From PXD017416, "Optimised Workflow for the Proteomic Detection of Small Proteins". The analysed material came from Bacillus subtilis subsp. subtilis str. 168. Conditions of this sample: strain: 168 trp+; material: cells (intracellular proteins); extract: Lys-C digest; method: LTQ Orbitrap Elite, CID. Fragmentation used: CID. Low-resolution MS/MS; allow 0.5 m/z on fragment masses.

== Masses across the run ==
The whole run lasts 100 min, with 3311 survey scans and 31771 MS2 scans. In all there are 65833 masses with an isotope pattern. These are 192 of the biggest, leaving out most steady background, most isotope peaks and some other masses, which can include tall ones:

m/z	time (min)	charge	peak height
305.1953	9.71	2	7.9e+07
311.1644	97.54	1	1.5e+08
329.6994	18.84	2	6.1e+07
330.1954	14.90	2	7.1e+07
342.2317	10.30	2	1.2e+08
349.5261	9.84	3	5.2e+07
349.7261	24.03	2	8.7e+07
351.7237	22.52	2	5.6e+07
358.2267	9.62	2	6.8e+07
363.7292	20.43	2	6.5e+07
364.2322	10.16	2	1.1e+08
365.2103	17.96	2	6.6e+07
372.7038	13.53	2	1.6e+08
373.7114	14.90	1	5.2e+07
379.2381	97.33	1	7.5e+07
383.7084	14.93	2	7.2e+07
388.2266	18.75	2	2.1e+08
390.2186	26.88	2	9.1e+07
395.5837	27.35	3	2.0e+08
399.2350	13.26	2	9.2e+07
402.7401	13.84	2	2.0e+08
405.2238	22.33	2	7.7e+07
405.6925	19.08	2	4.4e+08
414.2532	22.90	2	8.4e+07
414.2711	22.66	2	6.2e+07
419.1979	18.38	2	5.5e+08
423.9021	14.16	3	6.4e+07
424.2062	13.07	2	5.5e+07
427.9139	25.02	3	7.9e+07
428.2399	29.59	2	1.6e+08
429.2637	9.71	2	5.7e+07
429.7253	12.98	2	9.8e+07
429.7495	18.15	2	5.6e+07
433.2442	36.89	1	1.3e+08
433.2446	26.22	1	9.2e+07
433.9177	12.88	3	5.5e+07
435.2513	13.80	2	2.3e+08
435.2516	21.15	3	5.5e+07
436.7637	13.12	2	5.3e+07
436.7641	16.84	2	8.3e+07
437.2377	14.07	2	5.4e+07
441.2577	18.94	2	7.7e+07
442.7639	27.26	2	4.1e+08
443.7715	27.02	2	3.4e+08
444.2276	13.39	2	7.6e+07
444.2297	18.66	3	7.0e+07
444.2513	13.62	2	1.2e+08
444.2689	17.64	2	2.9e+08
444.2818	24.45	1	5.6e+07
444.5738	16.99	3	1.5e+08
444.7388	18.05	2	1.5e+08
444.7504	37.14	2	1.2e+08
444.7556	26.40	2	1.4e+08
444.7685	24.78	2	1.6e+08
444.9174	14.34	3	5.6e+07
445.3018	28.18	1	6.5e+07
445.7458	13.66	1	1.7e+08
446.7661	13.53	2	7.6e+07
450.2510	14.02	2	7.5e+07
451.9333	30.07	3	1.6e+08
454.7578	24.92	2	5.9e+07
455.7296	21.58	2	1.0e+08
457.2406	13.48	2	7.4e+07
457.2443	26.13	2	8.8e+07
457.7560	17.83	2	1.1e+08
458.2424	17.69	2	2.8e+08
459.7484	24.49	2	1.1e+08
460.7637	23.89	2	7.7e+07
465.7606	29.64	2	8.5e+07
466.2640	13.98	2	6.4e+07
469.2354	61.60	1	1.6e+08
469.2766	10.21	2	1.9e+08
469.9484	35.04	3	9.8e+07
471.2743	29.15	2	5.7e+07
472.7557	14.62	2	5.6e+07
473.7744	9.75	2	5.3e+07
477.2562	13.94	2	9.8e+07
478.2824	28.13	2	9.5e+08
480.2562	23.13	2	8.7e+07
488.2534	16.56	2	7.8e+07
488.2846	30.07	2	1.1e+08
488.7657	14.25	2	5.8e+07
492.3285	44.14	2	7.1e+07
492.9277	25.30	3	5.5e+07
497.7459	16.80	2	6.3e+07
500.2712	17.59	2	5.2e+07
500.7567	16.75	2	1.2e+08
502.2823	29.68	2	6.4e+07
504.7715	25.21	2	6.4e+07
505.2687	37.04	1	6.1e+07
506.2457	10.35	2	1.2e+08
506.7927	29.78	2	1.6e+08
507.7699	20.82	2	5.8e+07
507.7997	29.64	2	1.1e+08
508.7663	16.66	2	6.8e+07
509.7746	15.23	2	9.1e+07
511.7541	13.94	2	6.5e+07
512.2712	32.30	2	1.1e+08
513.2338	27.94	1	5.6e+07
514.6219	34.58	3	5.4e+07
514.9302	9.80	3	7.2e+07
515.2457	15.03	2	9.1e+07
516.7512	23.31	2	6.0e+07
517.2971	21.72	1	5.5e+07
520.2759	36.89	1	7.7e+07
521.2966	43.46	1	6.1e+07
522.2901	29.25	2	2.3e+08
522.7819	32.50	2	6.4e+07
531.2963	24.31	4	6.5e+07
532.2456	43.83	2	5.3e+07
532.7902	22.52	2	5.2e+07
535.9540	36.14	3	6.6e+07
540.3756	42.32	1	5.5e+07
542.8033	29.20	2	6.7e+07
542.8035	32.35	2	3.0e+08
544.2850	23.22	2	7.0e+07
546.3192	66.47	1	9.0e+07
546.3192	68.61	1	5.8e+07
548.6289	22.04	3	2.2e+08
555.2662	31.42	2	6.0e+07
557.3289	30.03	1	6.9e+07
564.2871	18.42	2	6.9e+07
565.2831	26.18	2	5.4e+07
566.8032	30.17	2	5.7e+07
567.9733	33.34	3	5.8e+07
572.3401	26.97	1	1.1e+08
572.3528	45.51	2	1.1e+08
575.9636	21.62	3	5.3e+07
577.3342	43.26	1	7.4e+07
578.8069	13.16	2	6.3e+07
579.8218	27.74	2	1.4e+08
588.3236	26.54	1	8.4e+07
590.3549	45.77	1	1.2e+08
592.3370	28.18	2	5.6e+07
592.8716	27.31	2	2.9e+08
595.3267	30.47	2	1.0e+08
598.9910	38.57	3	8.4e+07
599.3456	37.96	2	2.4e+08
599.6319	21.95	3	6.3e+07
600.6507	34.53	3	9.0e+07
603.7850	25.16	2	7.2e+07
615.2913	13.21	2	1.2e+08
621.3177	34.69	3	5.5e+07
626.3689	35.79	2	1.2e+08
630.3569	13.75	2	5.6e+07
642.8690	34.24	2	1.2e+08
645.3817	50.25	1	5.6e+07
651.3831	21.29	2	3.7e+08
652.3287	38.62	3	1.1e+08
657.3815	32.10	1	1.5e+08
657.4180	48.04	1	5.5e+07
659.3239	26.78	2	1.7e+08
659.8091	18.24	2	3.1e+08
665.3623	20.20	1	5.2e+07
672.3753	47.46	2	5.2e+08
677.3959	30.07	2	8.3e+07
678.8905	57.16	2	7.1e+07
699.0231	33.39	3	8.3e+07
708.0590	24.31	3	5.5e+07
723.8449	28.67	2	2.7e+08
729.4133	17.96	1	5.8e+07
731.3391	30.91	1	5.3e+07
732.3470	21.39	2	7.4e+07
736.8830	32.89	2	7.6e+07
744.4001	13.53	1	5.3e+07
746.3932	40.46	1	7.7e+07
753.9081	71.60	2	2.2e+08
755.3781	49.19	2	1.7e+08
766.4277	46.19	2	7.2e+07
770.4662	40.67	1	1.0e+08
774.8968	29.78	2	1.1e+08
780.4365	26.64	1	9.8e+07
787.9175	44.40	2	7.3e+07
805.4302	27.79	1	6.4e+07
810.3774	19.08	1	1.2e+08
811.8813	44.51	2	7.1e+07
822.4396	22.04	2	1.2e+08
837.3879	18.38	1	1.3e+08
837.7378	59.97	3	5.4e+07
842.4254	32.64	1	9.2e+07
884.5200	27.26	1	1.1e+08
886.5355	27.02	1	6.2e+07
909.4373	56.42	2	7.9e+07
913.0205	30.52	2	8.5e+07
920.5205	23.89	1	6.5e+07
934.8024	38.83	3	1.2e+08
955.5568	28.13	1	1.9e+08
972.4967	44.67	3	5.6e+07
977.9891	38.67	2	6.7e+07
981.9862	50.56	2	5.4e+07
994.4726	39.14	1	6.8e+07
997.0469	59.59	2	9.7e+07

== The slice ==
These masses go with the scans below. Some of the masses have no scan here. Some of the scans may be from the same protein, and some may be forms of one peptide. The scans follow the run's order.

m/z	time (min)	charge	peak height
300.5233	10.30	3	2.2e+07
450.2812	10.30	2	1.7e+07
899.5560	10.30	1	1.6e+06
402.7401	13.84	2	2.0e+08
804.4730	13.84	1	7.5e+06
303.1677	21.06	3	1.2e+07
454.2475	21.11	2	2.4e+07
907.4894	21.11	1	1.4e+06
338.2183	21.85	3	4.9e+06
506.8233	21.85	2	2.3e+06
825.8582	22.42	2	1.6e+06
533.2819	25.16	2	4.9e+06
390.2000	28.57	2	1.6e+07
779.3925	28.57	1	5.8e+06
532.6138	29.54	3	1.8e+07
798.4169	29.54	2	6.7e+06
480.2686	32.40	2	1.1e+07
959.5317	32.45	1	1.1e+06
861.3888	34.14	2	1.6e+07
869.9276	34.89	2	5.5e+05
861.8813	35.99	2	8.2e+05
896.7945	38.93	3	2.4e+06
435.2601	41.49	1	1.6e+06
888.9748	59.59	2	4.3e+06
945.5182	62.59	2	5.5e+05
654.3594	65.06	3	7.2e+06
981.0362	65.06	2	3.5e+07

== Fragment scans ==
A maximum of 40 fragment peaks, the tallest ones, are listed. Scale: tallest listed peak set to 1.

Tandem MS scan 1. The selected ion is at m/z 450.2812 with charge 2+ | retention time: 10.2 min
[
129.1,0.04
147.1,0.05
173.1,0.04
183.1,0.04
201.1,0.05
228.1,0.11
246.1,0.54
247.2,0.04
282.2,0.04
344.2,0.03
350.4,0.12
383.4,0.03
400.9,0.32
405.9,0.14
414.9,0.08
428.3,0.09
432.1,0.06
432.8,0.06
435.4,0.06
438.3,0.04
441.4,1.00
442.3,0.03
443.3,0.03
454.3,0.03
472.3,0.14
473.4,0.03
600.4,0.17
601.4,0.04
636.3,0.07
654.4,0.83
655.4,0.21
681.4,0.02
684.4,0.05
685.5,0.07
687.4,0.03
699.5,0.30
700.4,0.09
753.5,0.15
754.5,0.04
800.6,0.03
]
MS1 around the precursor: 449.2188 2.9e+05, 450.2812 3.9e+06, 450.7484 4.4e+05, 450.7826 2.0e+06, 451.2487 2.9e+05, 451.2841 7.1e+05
Identified fragments: {"y1": 147.1, "y2": 246.1, "y4": 472.3, "y5": 600.4, "y6": 699.5, "y6²⁺": 350.4, "y7": 800.6, "y7²⁺": 400.9, "b2": 201.1, "b4": 428.3, "b6": 654.4, "b7": 753.5, "y1-H2O": 129.1, "y2-H2O": 228.1, "y4-H2O": 454.3, "y6-H2O": 681.4, "b2-H2O": 183.1, "b3-H2O": 282.2, "b6-H2O": 636.3, "a2": 173.1, "parent-H2O²⁺": 441.4, "y4 M+1": 473.4, "y5 M+1": 601.4, "b6 M+1": 655.4, "y6 M+1": 700.4, "b7 M+1": 754.5}
Top hit: VTVKPEVK - confident
Protein: Trigger factor (tig, P80698)

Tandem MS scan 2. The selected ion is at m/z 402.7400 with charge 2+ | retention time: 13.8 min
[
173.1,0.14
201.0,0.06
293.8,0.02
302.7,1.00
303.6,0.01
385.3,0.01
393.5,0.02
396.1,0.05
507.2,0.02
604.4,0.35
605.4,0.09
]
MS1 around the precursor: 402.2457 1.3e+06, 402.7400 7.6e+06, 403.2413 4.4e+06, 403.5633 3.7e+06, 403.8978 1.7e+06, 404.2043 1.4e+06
Identified fragments: {"y5": 604.4, "y5²⁺": 302.7, "b2": 201.0, "a2": 173.1, "y5 M+1": 605.4}
Top hit: SIPGFRK - probable
Protein: Trigger factor (tig, P80698)

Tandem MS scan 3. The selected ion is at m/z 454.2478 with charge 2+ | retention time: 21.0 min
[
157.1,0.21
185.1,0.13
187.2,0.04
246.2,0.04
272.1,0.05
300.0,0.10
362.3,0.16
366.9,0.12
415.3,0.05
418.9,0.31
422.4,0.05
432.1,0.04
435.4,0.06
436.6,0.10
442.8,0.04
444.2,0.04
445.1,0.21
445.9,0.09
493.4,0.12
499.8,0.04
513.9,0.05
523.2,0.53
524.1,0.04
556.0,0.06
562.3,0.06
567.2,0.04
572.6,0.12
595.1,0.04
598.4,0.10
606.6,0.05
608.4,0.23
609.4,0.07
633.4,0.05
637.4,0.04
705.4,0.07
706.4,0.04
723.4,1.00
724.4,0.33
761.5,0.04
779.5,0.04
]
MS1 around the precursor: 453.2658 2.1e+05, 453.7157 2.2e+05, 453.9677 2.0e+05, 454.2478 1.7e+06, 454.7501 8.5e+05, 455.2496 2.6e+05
Identified fragments: {"y3": 422.4, "y4": 493.4, "y5": 608.4, "y6": 723.4, "y6²⁺": 362.3, "y7²⁺": 418.9, "b2": 185.1, "b3": 300.0, "b4": 415.3, "b6": 633.4, "b7": 761.5, "y6-H2O": 705.4, "a2": 157.1, "a3": 272.1, "parent-H2O²⁺": 445.1, "y5 M+1": 609.4, "y6 M+1": 724.4}
Top hit: ALDDAFKK - confident
Protein: Trigger factor (tig, P80698)

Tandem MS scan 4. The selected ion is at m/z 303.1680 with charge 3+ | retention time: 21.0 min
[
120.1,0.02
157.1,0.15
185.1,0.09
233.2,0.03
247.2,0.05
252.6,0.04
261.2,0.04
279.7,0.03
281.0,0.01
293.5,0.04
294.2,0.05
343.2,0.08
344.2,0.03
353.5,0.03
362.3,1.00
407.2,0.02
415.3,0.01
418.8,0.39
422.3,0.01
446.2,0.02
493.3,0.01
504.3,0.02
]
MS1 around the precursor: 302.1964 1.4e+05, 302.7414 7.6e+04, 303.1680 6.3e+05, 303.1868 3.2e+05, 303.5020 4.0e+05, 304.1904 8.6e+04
Same neutral mass as scan 3, in a different charge state and at about the same time. The peaks in common include that scan's b2, b4, y4, y6²⁺ and y7²⁺.
Identified fragments: {"y4": 493.3, "y4²⁺": 247.2, "y6²⁺": 362.3, "y7²⁺": 418.8, "y7³⁺": 279.7, "b2": 185.1, "b4": 415.3, "a2": 157.1}
Top hit: ALDDAFKK - confident
Protein: Trigger factor (tig, P80698)

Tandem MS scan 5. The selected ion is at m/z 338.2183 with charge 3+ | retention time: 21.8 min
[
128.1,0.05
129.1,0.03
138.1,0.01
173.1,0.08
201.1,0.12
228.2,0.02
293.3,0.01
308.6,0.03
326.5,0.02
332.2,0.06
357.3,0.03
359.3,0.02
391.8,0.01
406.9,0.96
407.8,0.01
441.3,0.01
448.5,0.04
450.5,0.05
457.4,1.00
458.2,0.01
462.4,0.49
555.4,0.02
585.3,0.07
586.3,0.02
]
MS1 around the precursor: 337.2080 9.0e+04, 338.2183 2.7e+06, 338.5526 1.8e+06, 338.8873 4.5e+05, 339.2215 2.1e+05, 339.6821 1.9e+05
Relative to scan 1, this peptide measures about 113.09 Da heavier. Recurring here: that scan's b2. Moved by the same mass, divided by the ion's charge: that scan's y2 to 359.3 (y3 here), y4 to 585.3 (y5 here), y6²⁺ to 406.9 (y7²⁺ here), y7²⁺ to 457.4 (y8²⁺ here).
Identified fragments: {"y3": 359.3, "y5": 585.3, "y6²⁺": 357.3, "y7²⁺": 406.9, "y8²⁺": 457.4, "b2": 201.1, "y8-H2O²⁺": 448.5, "a2": 173.1, "parent-H2O³⁺": 332.2, "y5 M+1": 586.3}
Top hit: VTVKPEVKL - confident
Protein: Trigger factor (tig, P80698)

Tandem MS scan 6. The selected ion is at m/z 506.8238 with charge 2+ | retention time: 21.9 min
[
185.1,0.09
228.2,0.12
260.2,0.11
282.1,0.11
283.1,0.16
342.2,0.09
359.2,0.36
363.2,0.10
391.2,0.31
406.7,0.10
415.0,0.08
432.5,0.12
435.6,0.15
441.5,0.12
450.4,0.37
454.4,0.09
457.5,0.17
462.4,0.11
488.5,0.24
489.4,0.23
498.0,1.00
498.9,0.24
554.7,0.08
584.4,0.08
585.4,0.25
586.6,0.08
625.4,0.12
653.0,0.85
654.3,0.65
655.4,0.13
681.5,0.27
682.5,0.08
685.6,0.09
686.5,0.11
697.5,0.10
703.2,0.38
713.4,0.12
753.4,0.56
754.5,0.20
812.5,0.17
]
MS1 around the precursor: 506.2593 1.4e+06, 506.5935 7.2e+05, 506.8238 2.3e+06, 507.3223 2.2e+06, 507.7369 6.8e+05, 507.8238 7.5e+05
Same neutral mass as scan 5, in a different charge state and at about the same time. Recurring here: that scan's y3, y5 and y8²⁺.
Identified fragments: {"y2": 260.2, "y3": 359.2, "y5": 585.4, "y6": 713.4, "y7": 812.5, "y8²⁺": 457.5, "b6": 654.3, "b7": 753.4, "parent-H2O²⁺": 498.0, "b6 M+1": 655.4, "b7 M+1": 754.5}
Top hit: VTVKPEVKL - confident
Protein: Trigger factor (tig, P80698)

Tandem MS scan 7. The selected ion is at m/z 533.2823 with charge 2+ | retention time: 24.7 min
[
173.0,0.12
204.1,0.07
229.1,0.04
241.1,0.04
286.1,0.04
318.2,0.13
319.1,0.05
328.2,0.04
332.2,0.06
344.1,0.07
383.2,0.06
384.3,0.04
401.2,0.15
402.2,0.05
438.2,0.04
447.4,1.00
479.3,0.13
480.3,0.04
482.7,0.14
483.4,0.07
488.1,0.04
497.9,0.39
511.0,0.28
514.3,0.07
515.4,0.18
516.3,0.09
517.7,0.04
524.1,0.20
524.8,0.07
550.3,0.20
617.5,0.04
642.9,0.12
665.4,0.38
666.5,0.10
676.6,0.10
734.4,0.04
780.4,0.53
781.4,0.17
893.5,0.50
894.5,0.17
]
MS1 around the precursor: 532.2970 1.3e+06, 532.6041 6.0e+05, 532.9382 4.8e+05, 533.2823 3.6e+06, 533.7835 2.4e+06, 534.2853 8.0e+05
Identified fragments: {"y2": 332.2, "y3": 479.3, "y4": 550.3, "y5": 665.4, "y6": 780.4, "y7": 893.5, "y7²⁺": 447.4, "y8²⁺": 482.7, "b2": 173.0, "b3": 286.1, "b4": 401.2, "b7": 734.4, "y7-H2O²⁺": 438.2, "b4-H2O": 383.2, "parent-H2O²⁺": 524.1, "b4 M+1": 402.2, "y3 M+1": 480.3, "y5 M+1": 666.5, "y6 M+1": 781.4, "y7 M+1": 894.5}
Top hit: TALDDAFK[Carbamidomethyl]K - possible; alternatively TALDDAFKK[Carbamidomethyl] - unlikely
Protein: Trigger factor (tig, P80698), if the peptide is right

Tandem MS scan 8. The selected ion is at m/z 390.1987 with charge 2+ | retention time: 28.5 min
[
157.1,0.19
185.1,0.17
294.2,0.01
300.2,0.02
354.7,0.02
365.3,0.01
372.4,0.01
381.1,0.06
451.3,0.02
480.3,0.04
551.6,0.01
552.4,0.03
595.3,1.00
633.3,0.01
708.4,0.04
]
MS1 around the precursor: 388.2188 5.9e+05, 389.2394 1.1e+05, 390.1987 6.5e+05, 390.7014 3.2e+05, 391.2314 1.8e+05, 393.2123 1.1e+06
Against scan 3, this peptide measures about 128.10 Da lighter. The peaks in common include that scan's b2, b3 and b6. Shifted by that mass, divided by the ion's charge: scan 3's y3 to 294.2 (y2 here), y4 to 365.3 (y3 here), y5 to 480.3 (y4 here), y6 to 595.3 (y5 here), y7²⁺ to 354.7 (y6²⁺ here).
Identified fragments: {"y2": 294.2, "y3": 365.3, "y4": 480.3, "y5": 595.3, "y6": 708.4, "y6²⁺": 354.7, "b2": 185.1, "b3": 300.2, "b6": 633.3, "a2": 157.1}
Top hit: ALDDAFK - confident
Protein: Trigger factor (tig, P80698)

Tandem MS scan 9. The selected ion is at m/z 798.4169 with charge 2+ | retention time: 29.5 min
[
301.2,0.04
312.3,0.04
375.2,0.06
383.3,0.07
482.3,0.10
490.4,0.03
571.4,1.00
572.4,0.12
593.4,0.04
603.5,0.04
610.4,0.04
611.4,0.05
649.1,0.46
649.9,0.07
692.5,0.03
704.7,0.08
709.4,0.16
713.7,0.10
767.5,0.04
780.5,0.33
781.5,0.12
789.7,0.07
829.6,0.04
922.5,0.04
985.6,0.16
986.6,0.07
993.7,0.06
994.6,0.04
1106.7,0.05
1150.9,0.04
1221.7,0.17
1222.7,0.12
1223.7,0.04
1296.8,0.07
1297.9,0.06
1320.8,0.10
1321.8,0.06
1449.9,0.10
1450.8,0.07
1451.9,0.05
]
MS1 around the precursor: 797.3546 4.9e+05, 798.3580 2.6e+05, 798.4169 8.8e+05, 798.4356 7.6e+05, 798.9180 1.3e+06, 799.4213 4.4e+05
Identified fragments: {"y3": 375.2, "y4": 490.4, "y5": 603.5, "y7": 829.6, "y8": 985.6, "y11": 1296.8, "y11²⁺": 649.1, "y12²⁺": 713.7, "b6": 611.4, "b7": 767.5, "b9": 993.7, "b10": 1106.7, "b11": 1221.7, "b12": 1320.8, "b13": 1449.9, "b6-H2O": 593.4, "parent-H2O²⁺": 789.7, "y8 M+1": 986.6, "b9 M+1": 994.6, "b11 M+1": 1222.7, "y11 M+1": 1297.9, "b12 M+1": 1321.8, "b13 M+1": 1450.8}
Top hit: GIEPVDRPEIDVEK - confident
Protein: Trigger factor (tig, P80698)

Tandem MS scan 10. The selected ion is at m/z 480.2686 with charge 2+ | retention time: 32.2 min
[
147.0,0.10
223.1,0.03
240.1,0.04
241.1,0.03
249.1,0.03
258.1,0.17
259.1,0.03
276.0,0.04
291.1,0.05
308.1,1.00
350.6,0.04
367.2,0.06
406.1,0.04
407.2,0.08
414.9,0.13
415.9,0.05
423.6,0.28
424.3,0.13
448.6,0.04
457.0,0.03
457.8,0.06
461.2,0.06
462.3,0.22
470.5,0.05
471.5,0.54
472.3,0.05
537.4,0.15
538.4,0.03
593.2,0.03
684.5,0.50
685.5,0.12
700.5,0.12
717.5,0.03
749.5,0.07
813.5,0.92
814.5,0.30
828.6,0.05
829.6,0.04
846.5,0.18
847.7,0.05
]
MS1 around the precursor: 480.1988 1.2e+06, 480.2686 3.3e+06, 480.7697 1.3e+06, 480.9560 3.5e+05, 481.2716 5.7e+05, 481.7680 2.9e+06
Identified fragments: {"y1": 147.0, "y2": 276.0, "y5": 593.2, "y6": 749.5, "y7": 846.5, "b3": 367.2, "b4": 424.3, "b5": 537.4, "b6": 684.5, "b7": 813.5, "y2-H2O": 258.1, "y7-H2O": 828.6, "y7-H2O²⁺": 414.9, "b4-NH3 or b7²⁺": 407.2, "y7²⁺ or y3": 423.6, "parent-H2O²⁺": 471.5, "b5 M+1": 538.4, "b6 M+1": 685.5, "b7 M+1": 814.5, "y7 M+1": 847.7}
Top hit: IPRGLFEQ - confident
Protein: Trigger factor (tig, P80698)

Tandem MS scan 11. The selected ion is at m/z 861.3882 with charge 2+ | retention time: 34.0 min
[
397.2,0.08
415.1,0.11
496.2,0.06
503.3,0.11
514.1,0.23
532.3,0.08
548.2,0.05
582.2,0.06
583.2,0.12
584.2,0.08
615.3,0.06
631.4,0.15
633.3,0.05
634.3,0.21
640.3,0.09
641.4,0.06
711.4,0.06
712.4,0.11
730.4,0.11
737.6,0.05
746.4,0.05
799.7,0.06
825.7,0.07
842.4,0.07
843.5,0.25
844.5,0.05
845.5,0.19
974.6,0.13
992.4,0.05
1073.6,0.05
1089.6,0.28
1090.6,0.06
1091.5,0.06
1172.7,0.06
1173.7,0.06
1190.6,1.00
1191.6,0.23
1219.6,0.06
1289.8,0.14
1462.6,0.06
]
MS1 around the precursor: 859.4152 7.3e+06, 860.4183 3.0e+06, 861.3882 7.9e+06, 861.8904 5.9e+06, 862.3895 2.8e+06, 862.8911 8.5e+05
Identified fragments: {"y4": 503.3, "y5": 631.4, "y7": 845.5, "y8": 974.6, "y9": 1089.6, "y10": 1190.6, "y11": 1289.8, "y13²⁺": 746.4, "b5": 532.3, "b6": 633.3, "b9": 992.4, "b10": 1091.5, "b11": 1219.6, "b13": 1462.6, "y6-H2O": 712.4, "y10-H2O": 1172.7, "y13-H2O²⁺": 737.6, "b4-H2O": 415.1, "b6-H2O": 615.3, "b10-H2O": 1073.6, "y6 or b7-H2O": 730.4, "y9 M+1": 1090.6, "y10 M+1": 1191.6}
Top hit: DDTTVTDEDVQNELK - confident
Protein: Trigger factor (tig, P80698)

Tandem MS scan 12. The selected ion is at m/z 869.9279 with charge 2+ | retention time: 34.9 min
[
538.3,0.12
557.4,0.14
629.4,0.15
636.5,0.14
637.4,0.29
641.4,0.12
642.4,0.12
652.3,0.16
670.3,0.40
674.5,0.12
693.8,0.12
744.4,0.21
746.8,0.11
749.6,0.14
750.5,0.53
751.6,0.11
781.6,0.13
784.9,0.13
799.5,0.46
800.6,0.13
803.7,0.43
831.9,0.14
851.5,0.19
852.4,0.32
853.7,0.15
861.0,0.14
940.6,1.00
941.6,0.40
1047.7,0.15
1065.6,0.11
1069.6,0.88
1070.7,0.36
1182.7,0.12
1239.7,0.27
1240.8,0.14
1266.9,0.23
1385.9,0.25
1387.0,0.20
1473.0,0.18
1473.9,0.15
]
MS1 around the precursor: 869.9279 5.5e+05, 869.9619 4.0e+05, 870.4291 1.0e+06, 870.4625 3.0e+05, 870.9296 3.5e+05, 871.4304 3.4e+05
Identified fragments: {"y5": 629.4, "y6": 744.4, "y8": 940.6, "y9": 1069.6, "y10": 1182.7, "y11": 1239.7, "b6": 557.4, "b7": 670.3, "b8": 799.5, "b15²⁺": 803.7, "b7-H2O": 652.3, "b8-H2O": 781.6, "a7": 642.4, "parent-H2O²⁺": 861.0, "b8 M+1": 800.6, "y8 M+1": 941.6, "y9 M+1": 1070.7, "y11 M+1": 1240.8}
Top hit: AVEEAGIEPVDRPEID - confident
Protein: Trigger factor (tig, P80698)

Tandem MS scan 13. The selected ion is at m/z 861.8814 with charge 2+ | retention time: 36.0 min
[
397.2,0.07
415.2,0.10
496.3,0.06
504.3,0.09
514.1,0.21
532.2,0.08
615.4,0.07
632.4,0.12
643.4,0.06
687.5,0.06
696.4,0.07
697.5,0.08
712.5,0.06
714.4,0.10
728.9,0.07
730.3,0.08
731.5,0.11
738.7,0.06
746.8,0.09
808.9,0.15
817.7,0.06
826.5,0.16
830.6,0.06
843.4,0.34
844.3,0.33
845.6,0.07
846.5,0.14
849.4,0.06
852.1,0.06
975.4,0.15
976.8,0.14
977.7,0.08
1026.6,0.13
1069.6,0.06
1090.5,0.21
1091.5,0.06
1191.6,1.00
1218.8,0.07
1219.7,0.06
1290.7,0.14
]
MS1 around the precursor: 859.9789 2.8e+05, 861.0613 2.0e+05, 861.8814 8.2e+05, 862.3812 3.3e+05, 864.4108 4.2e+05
Identified fragments: {"y4": 504.3, "y5": 632.4, "y6": 731.5, "y7": 846.5, "y8": 975.4, "y9": 1090.5, "y10": 1191.6, "y11": 1290.7, "y12²⁺": 696.4, "y13²⁺": 746.8, "b5": 532.2, "y6-NH3": 714.4, "y12-H2O²⁺": 687.5, "b4-H2O": 415.2, "b5-H2O": 514.1, "b7-H2O": 730.3, "a8": 849.4}
Top hit: DDTTVTDEDVQN[Deamidated]ELK - probable; alternatively DDTTVTDEDVQ[Deamidated]NELK - unlikely
Protein: Trigger factor (tig, P80698)

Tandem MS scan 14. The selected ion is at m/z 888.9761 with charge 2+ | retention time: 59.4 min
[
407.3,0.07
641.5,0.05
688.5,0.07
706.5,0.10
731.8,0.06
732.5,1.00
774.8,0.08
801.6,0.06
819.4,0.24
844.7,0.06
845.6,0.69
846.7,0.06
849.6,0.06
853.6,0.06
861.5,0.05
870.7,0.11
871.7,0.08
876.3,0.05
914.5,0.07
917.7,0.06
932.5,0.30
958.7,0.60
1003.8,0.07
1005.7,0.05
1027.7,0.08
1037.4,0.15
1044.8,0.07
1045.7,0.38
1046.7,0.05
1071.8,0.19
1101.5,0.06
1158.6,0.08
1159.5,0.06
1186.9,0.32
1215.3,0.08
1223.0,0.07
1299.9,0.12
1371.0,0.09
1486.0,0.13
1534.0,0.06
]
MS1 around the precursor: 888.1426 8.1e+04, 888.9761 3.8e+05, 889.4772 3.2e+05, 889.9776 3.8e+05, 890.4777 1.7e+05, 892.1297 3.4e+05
Identified fragments: {"y6": 732.5, "y7": 845.6, "y8": 958.7, "y9": 1071.8, "y10": 1186.9, "y11": 1299.9, "y12": 1371.0, "y13": 1486.0, "b6": 706.5, "b7": 819.4, "b8": 932.5, "b9": 1045.7, "b13": 1534.0, "b6-H2O": 688.5, "b7-H2O": 801.6, "b8-H2O": 914.5, "b9-H2O": 1027.7, "y7 M+1": 846.7, "b9 M+1": 1046.7}
Top hit: YQDALDILLPVEYPK - confident
Protein: Trigger factor (tig, P80698)

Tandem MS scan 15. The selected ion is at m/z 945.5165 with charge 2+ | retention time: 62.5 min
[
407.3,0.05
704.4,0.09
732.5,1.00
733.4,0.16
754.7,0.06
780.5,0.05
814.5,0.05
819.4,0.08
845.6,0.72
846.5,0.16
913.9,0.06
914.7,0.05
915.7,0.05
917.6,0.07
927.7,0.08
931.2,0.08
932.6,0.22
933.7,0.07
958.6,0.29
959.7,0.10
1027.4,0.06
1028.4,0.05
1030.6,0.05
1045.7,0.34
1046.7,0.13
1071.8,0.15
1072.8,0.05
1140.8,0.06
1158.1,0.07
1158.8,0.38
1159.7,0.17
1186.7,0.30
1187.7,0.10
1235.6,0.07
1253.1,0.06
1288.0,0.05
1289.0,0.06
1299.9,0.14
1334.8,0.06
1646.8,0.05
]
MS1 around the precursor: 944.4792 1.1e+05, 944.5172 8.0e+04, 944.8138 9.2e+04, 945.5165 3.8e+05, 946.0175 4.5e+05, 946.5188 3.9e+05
Relative to scan 14, this peptide measures about 113.08 Da heavier. The peaks in common include scan 14's y6, y7, y8, y9, y10 and y11. Moved by the same mass: scan 14's b6 to 819.4 (b7 here), b7 to 932.6 (b8 here), b8 to 1045.7 (b9 here), b9 to 1158.8 (b10 here), b13 to 1646.8 (b14 here).
Identified fragments: {"y3": 407.3, "y6": 732.5, "y7": 845.6, "y8": 958.6, "y9": 1071.8, "y10": 1186.7, "y11": 1299.9, "b6": 704.4, "b7": 819.4, "b8": 932.6, "b9": 1045.7, "b10": 1158.8, "b14": 1646.8, "b10-H2O": 1140.8, "y6 M+1": 733.4, "y7 M+1": 846.5, "b8 M+1": 933.7, "y8 M+1": 959.7, "b9 M+1": 1046.7, "y9 M+1": 1072.8, "b10 M+1": 1159.7, "y10 M+1": 1187.7}
Top hit: LYQDALDILLPVEYPK - confident
Protein: Trigger factor (tig, P80698)

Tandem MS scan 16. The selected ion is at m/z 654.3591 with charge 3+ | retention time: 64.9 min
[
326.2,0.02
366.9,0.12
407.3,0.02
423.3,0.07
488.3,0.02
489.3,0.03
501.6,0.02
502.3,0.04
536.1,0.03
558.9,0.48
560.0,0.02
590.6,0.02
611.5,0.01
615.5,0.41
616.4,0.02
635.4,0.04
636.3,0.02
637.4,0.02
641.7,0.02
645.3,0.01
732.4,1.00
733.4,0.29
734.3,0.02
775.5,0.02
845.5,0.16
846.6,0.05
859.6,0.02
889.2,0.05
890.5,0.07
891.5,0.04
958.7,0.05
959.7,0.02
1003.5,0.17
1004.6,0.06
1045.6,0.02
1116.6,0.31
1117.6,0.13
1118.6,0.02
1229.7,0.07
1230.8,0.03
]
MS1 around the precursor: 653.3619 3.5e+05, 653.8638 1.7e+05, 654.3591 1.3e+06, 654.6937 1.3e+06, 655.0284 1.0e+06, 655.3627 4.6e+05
Relative to scan 15, the neutral mass is about 71.04 Da heavier. The peaks in common include scan 15's y3, y6, y7 and y8. Shifted by that mass: scan 15's b7 to 890.5 (b8 here), b8 to 1003.5 (b9 here), b9 to 1116.6 (b10 here), b10 to 1229.7 (b11 here).
Identified fragments: {"y3": 407.3, "y5": 635.4, "y6": 732.4, "y6²⁺": 366.9, "y7": 845.5, "y7²⁺": 423.3, "y8": 958.7, "y15²⁺": 889.2, "b8": 890.5, "b9": 1003.5, "b9²⁺": 502.3, "b10": 1116.6, "b10²⁺": 558.9, "b11": 1229.7, "b11²⁺": 615.5, "y6 M+1": 733.4, "y7 M+1": 846.6, "b8 M+1": 891.5, "y8 M+1": 959.7, "b9 M+1": 1004.6, "b10 M+1": 1117.6, "b11 M+1": 1230.8}
Top hit: ALYQDALDILLPVEYPK - confident
Protein: Trigger factor (tig, P80698)

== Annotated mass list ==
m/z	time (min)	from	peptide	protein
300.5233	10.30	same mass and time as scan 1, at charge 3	VTVKPEVK	tig
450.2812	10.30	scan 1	VTVKPEVK	tig
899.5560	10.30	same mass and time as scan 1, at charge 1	VTVKPEVK	tig
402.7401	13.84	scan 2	SIPGFRK	tig
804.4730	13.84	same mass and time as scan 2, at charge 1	SIPGFRK	tig
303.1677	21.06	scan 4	ALDDAFKK	tig
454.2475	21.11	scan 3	ALDDAFKK	tig
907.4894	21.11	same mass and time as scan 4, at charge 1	ALDDAFKK	tig
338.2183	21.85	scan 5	VTVKPEVKL	tig
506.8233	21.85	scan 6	VTVKPEVKL	tig
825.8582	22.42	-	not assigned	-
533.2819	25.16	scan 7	TALDDAFK[Carbamidomethyl]K (uncertain)	tig, if the peptide is right
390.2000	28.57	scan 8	ALDDAFK	tig
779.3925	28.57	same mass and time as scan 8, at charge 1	ALDDAFK	tig
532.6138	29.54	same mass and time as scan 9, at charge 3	GIEPVDRPEIDVEK	tig
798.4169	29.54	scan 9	GIEPVDRPEIDVEK	tig
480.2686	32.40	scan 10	IPRGLFEQ	tig
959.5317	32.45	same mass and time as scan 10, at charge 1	IPRGLFEQ	tig
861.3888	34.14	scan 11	DDTTVTDEDVQNELK	tig
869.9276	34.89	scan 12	AVEEAGIEPVDRPEID	tig
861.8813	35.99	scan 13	DDTTVTDEDVQN[Deamidated]ELK (site uncertain)	tig
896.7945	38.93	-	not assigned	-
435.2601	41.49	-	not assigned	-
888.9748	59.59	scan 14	YQDALDILLPVEYPK	tig
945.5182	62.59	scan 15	LYQDALDILLPVEYPK	tig
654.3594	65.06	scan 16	ALYQDALDILLPVEYPK	tig
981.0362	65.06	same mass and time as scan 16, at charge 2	ALYQDALDILLPVEYPK	tig

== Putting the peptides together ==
- Scans 1, 2, 3, 4, 5, 6, 8, 9, 10, 11, 12, 13, 14, 15 and 16: 12 peptides of Trigger factor (tig, P80698). These scans cover residues 27-34, 40-46, 49-56, 62-97, 110-118 and 129-143 of its 424 residues. Scan 7 may belong here too.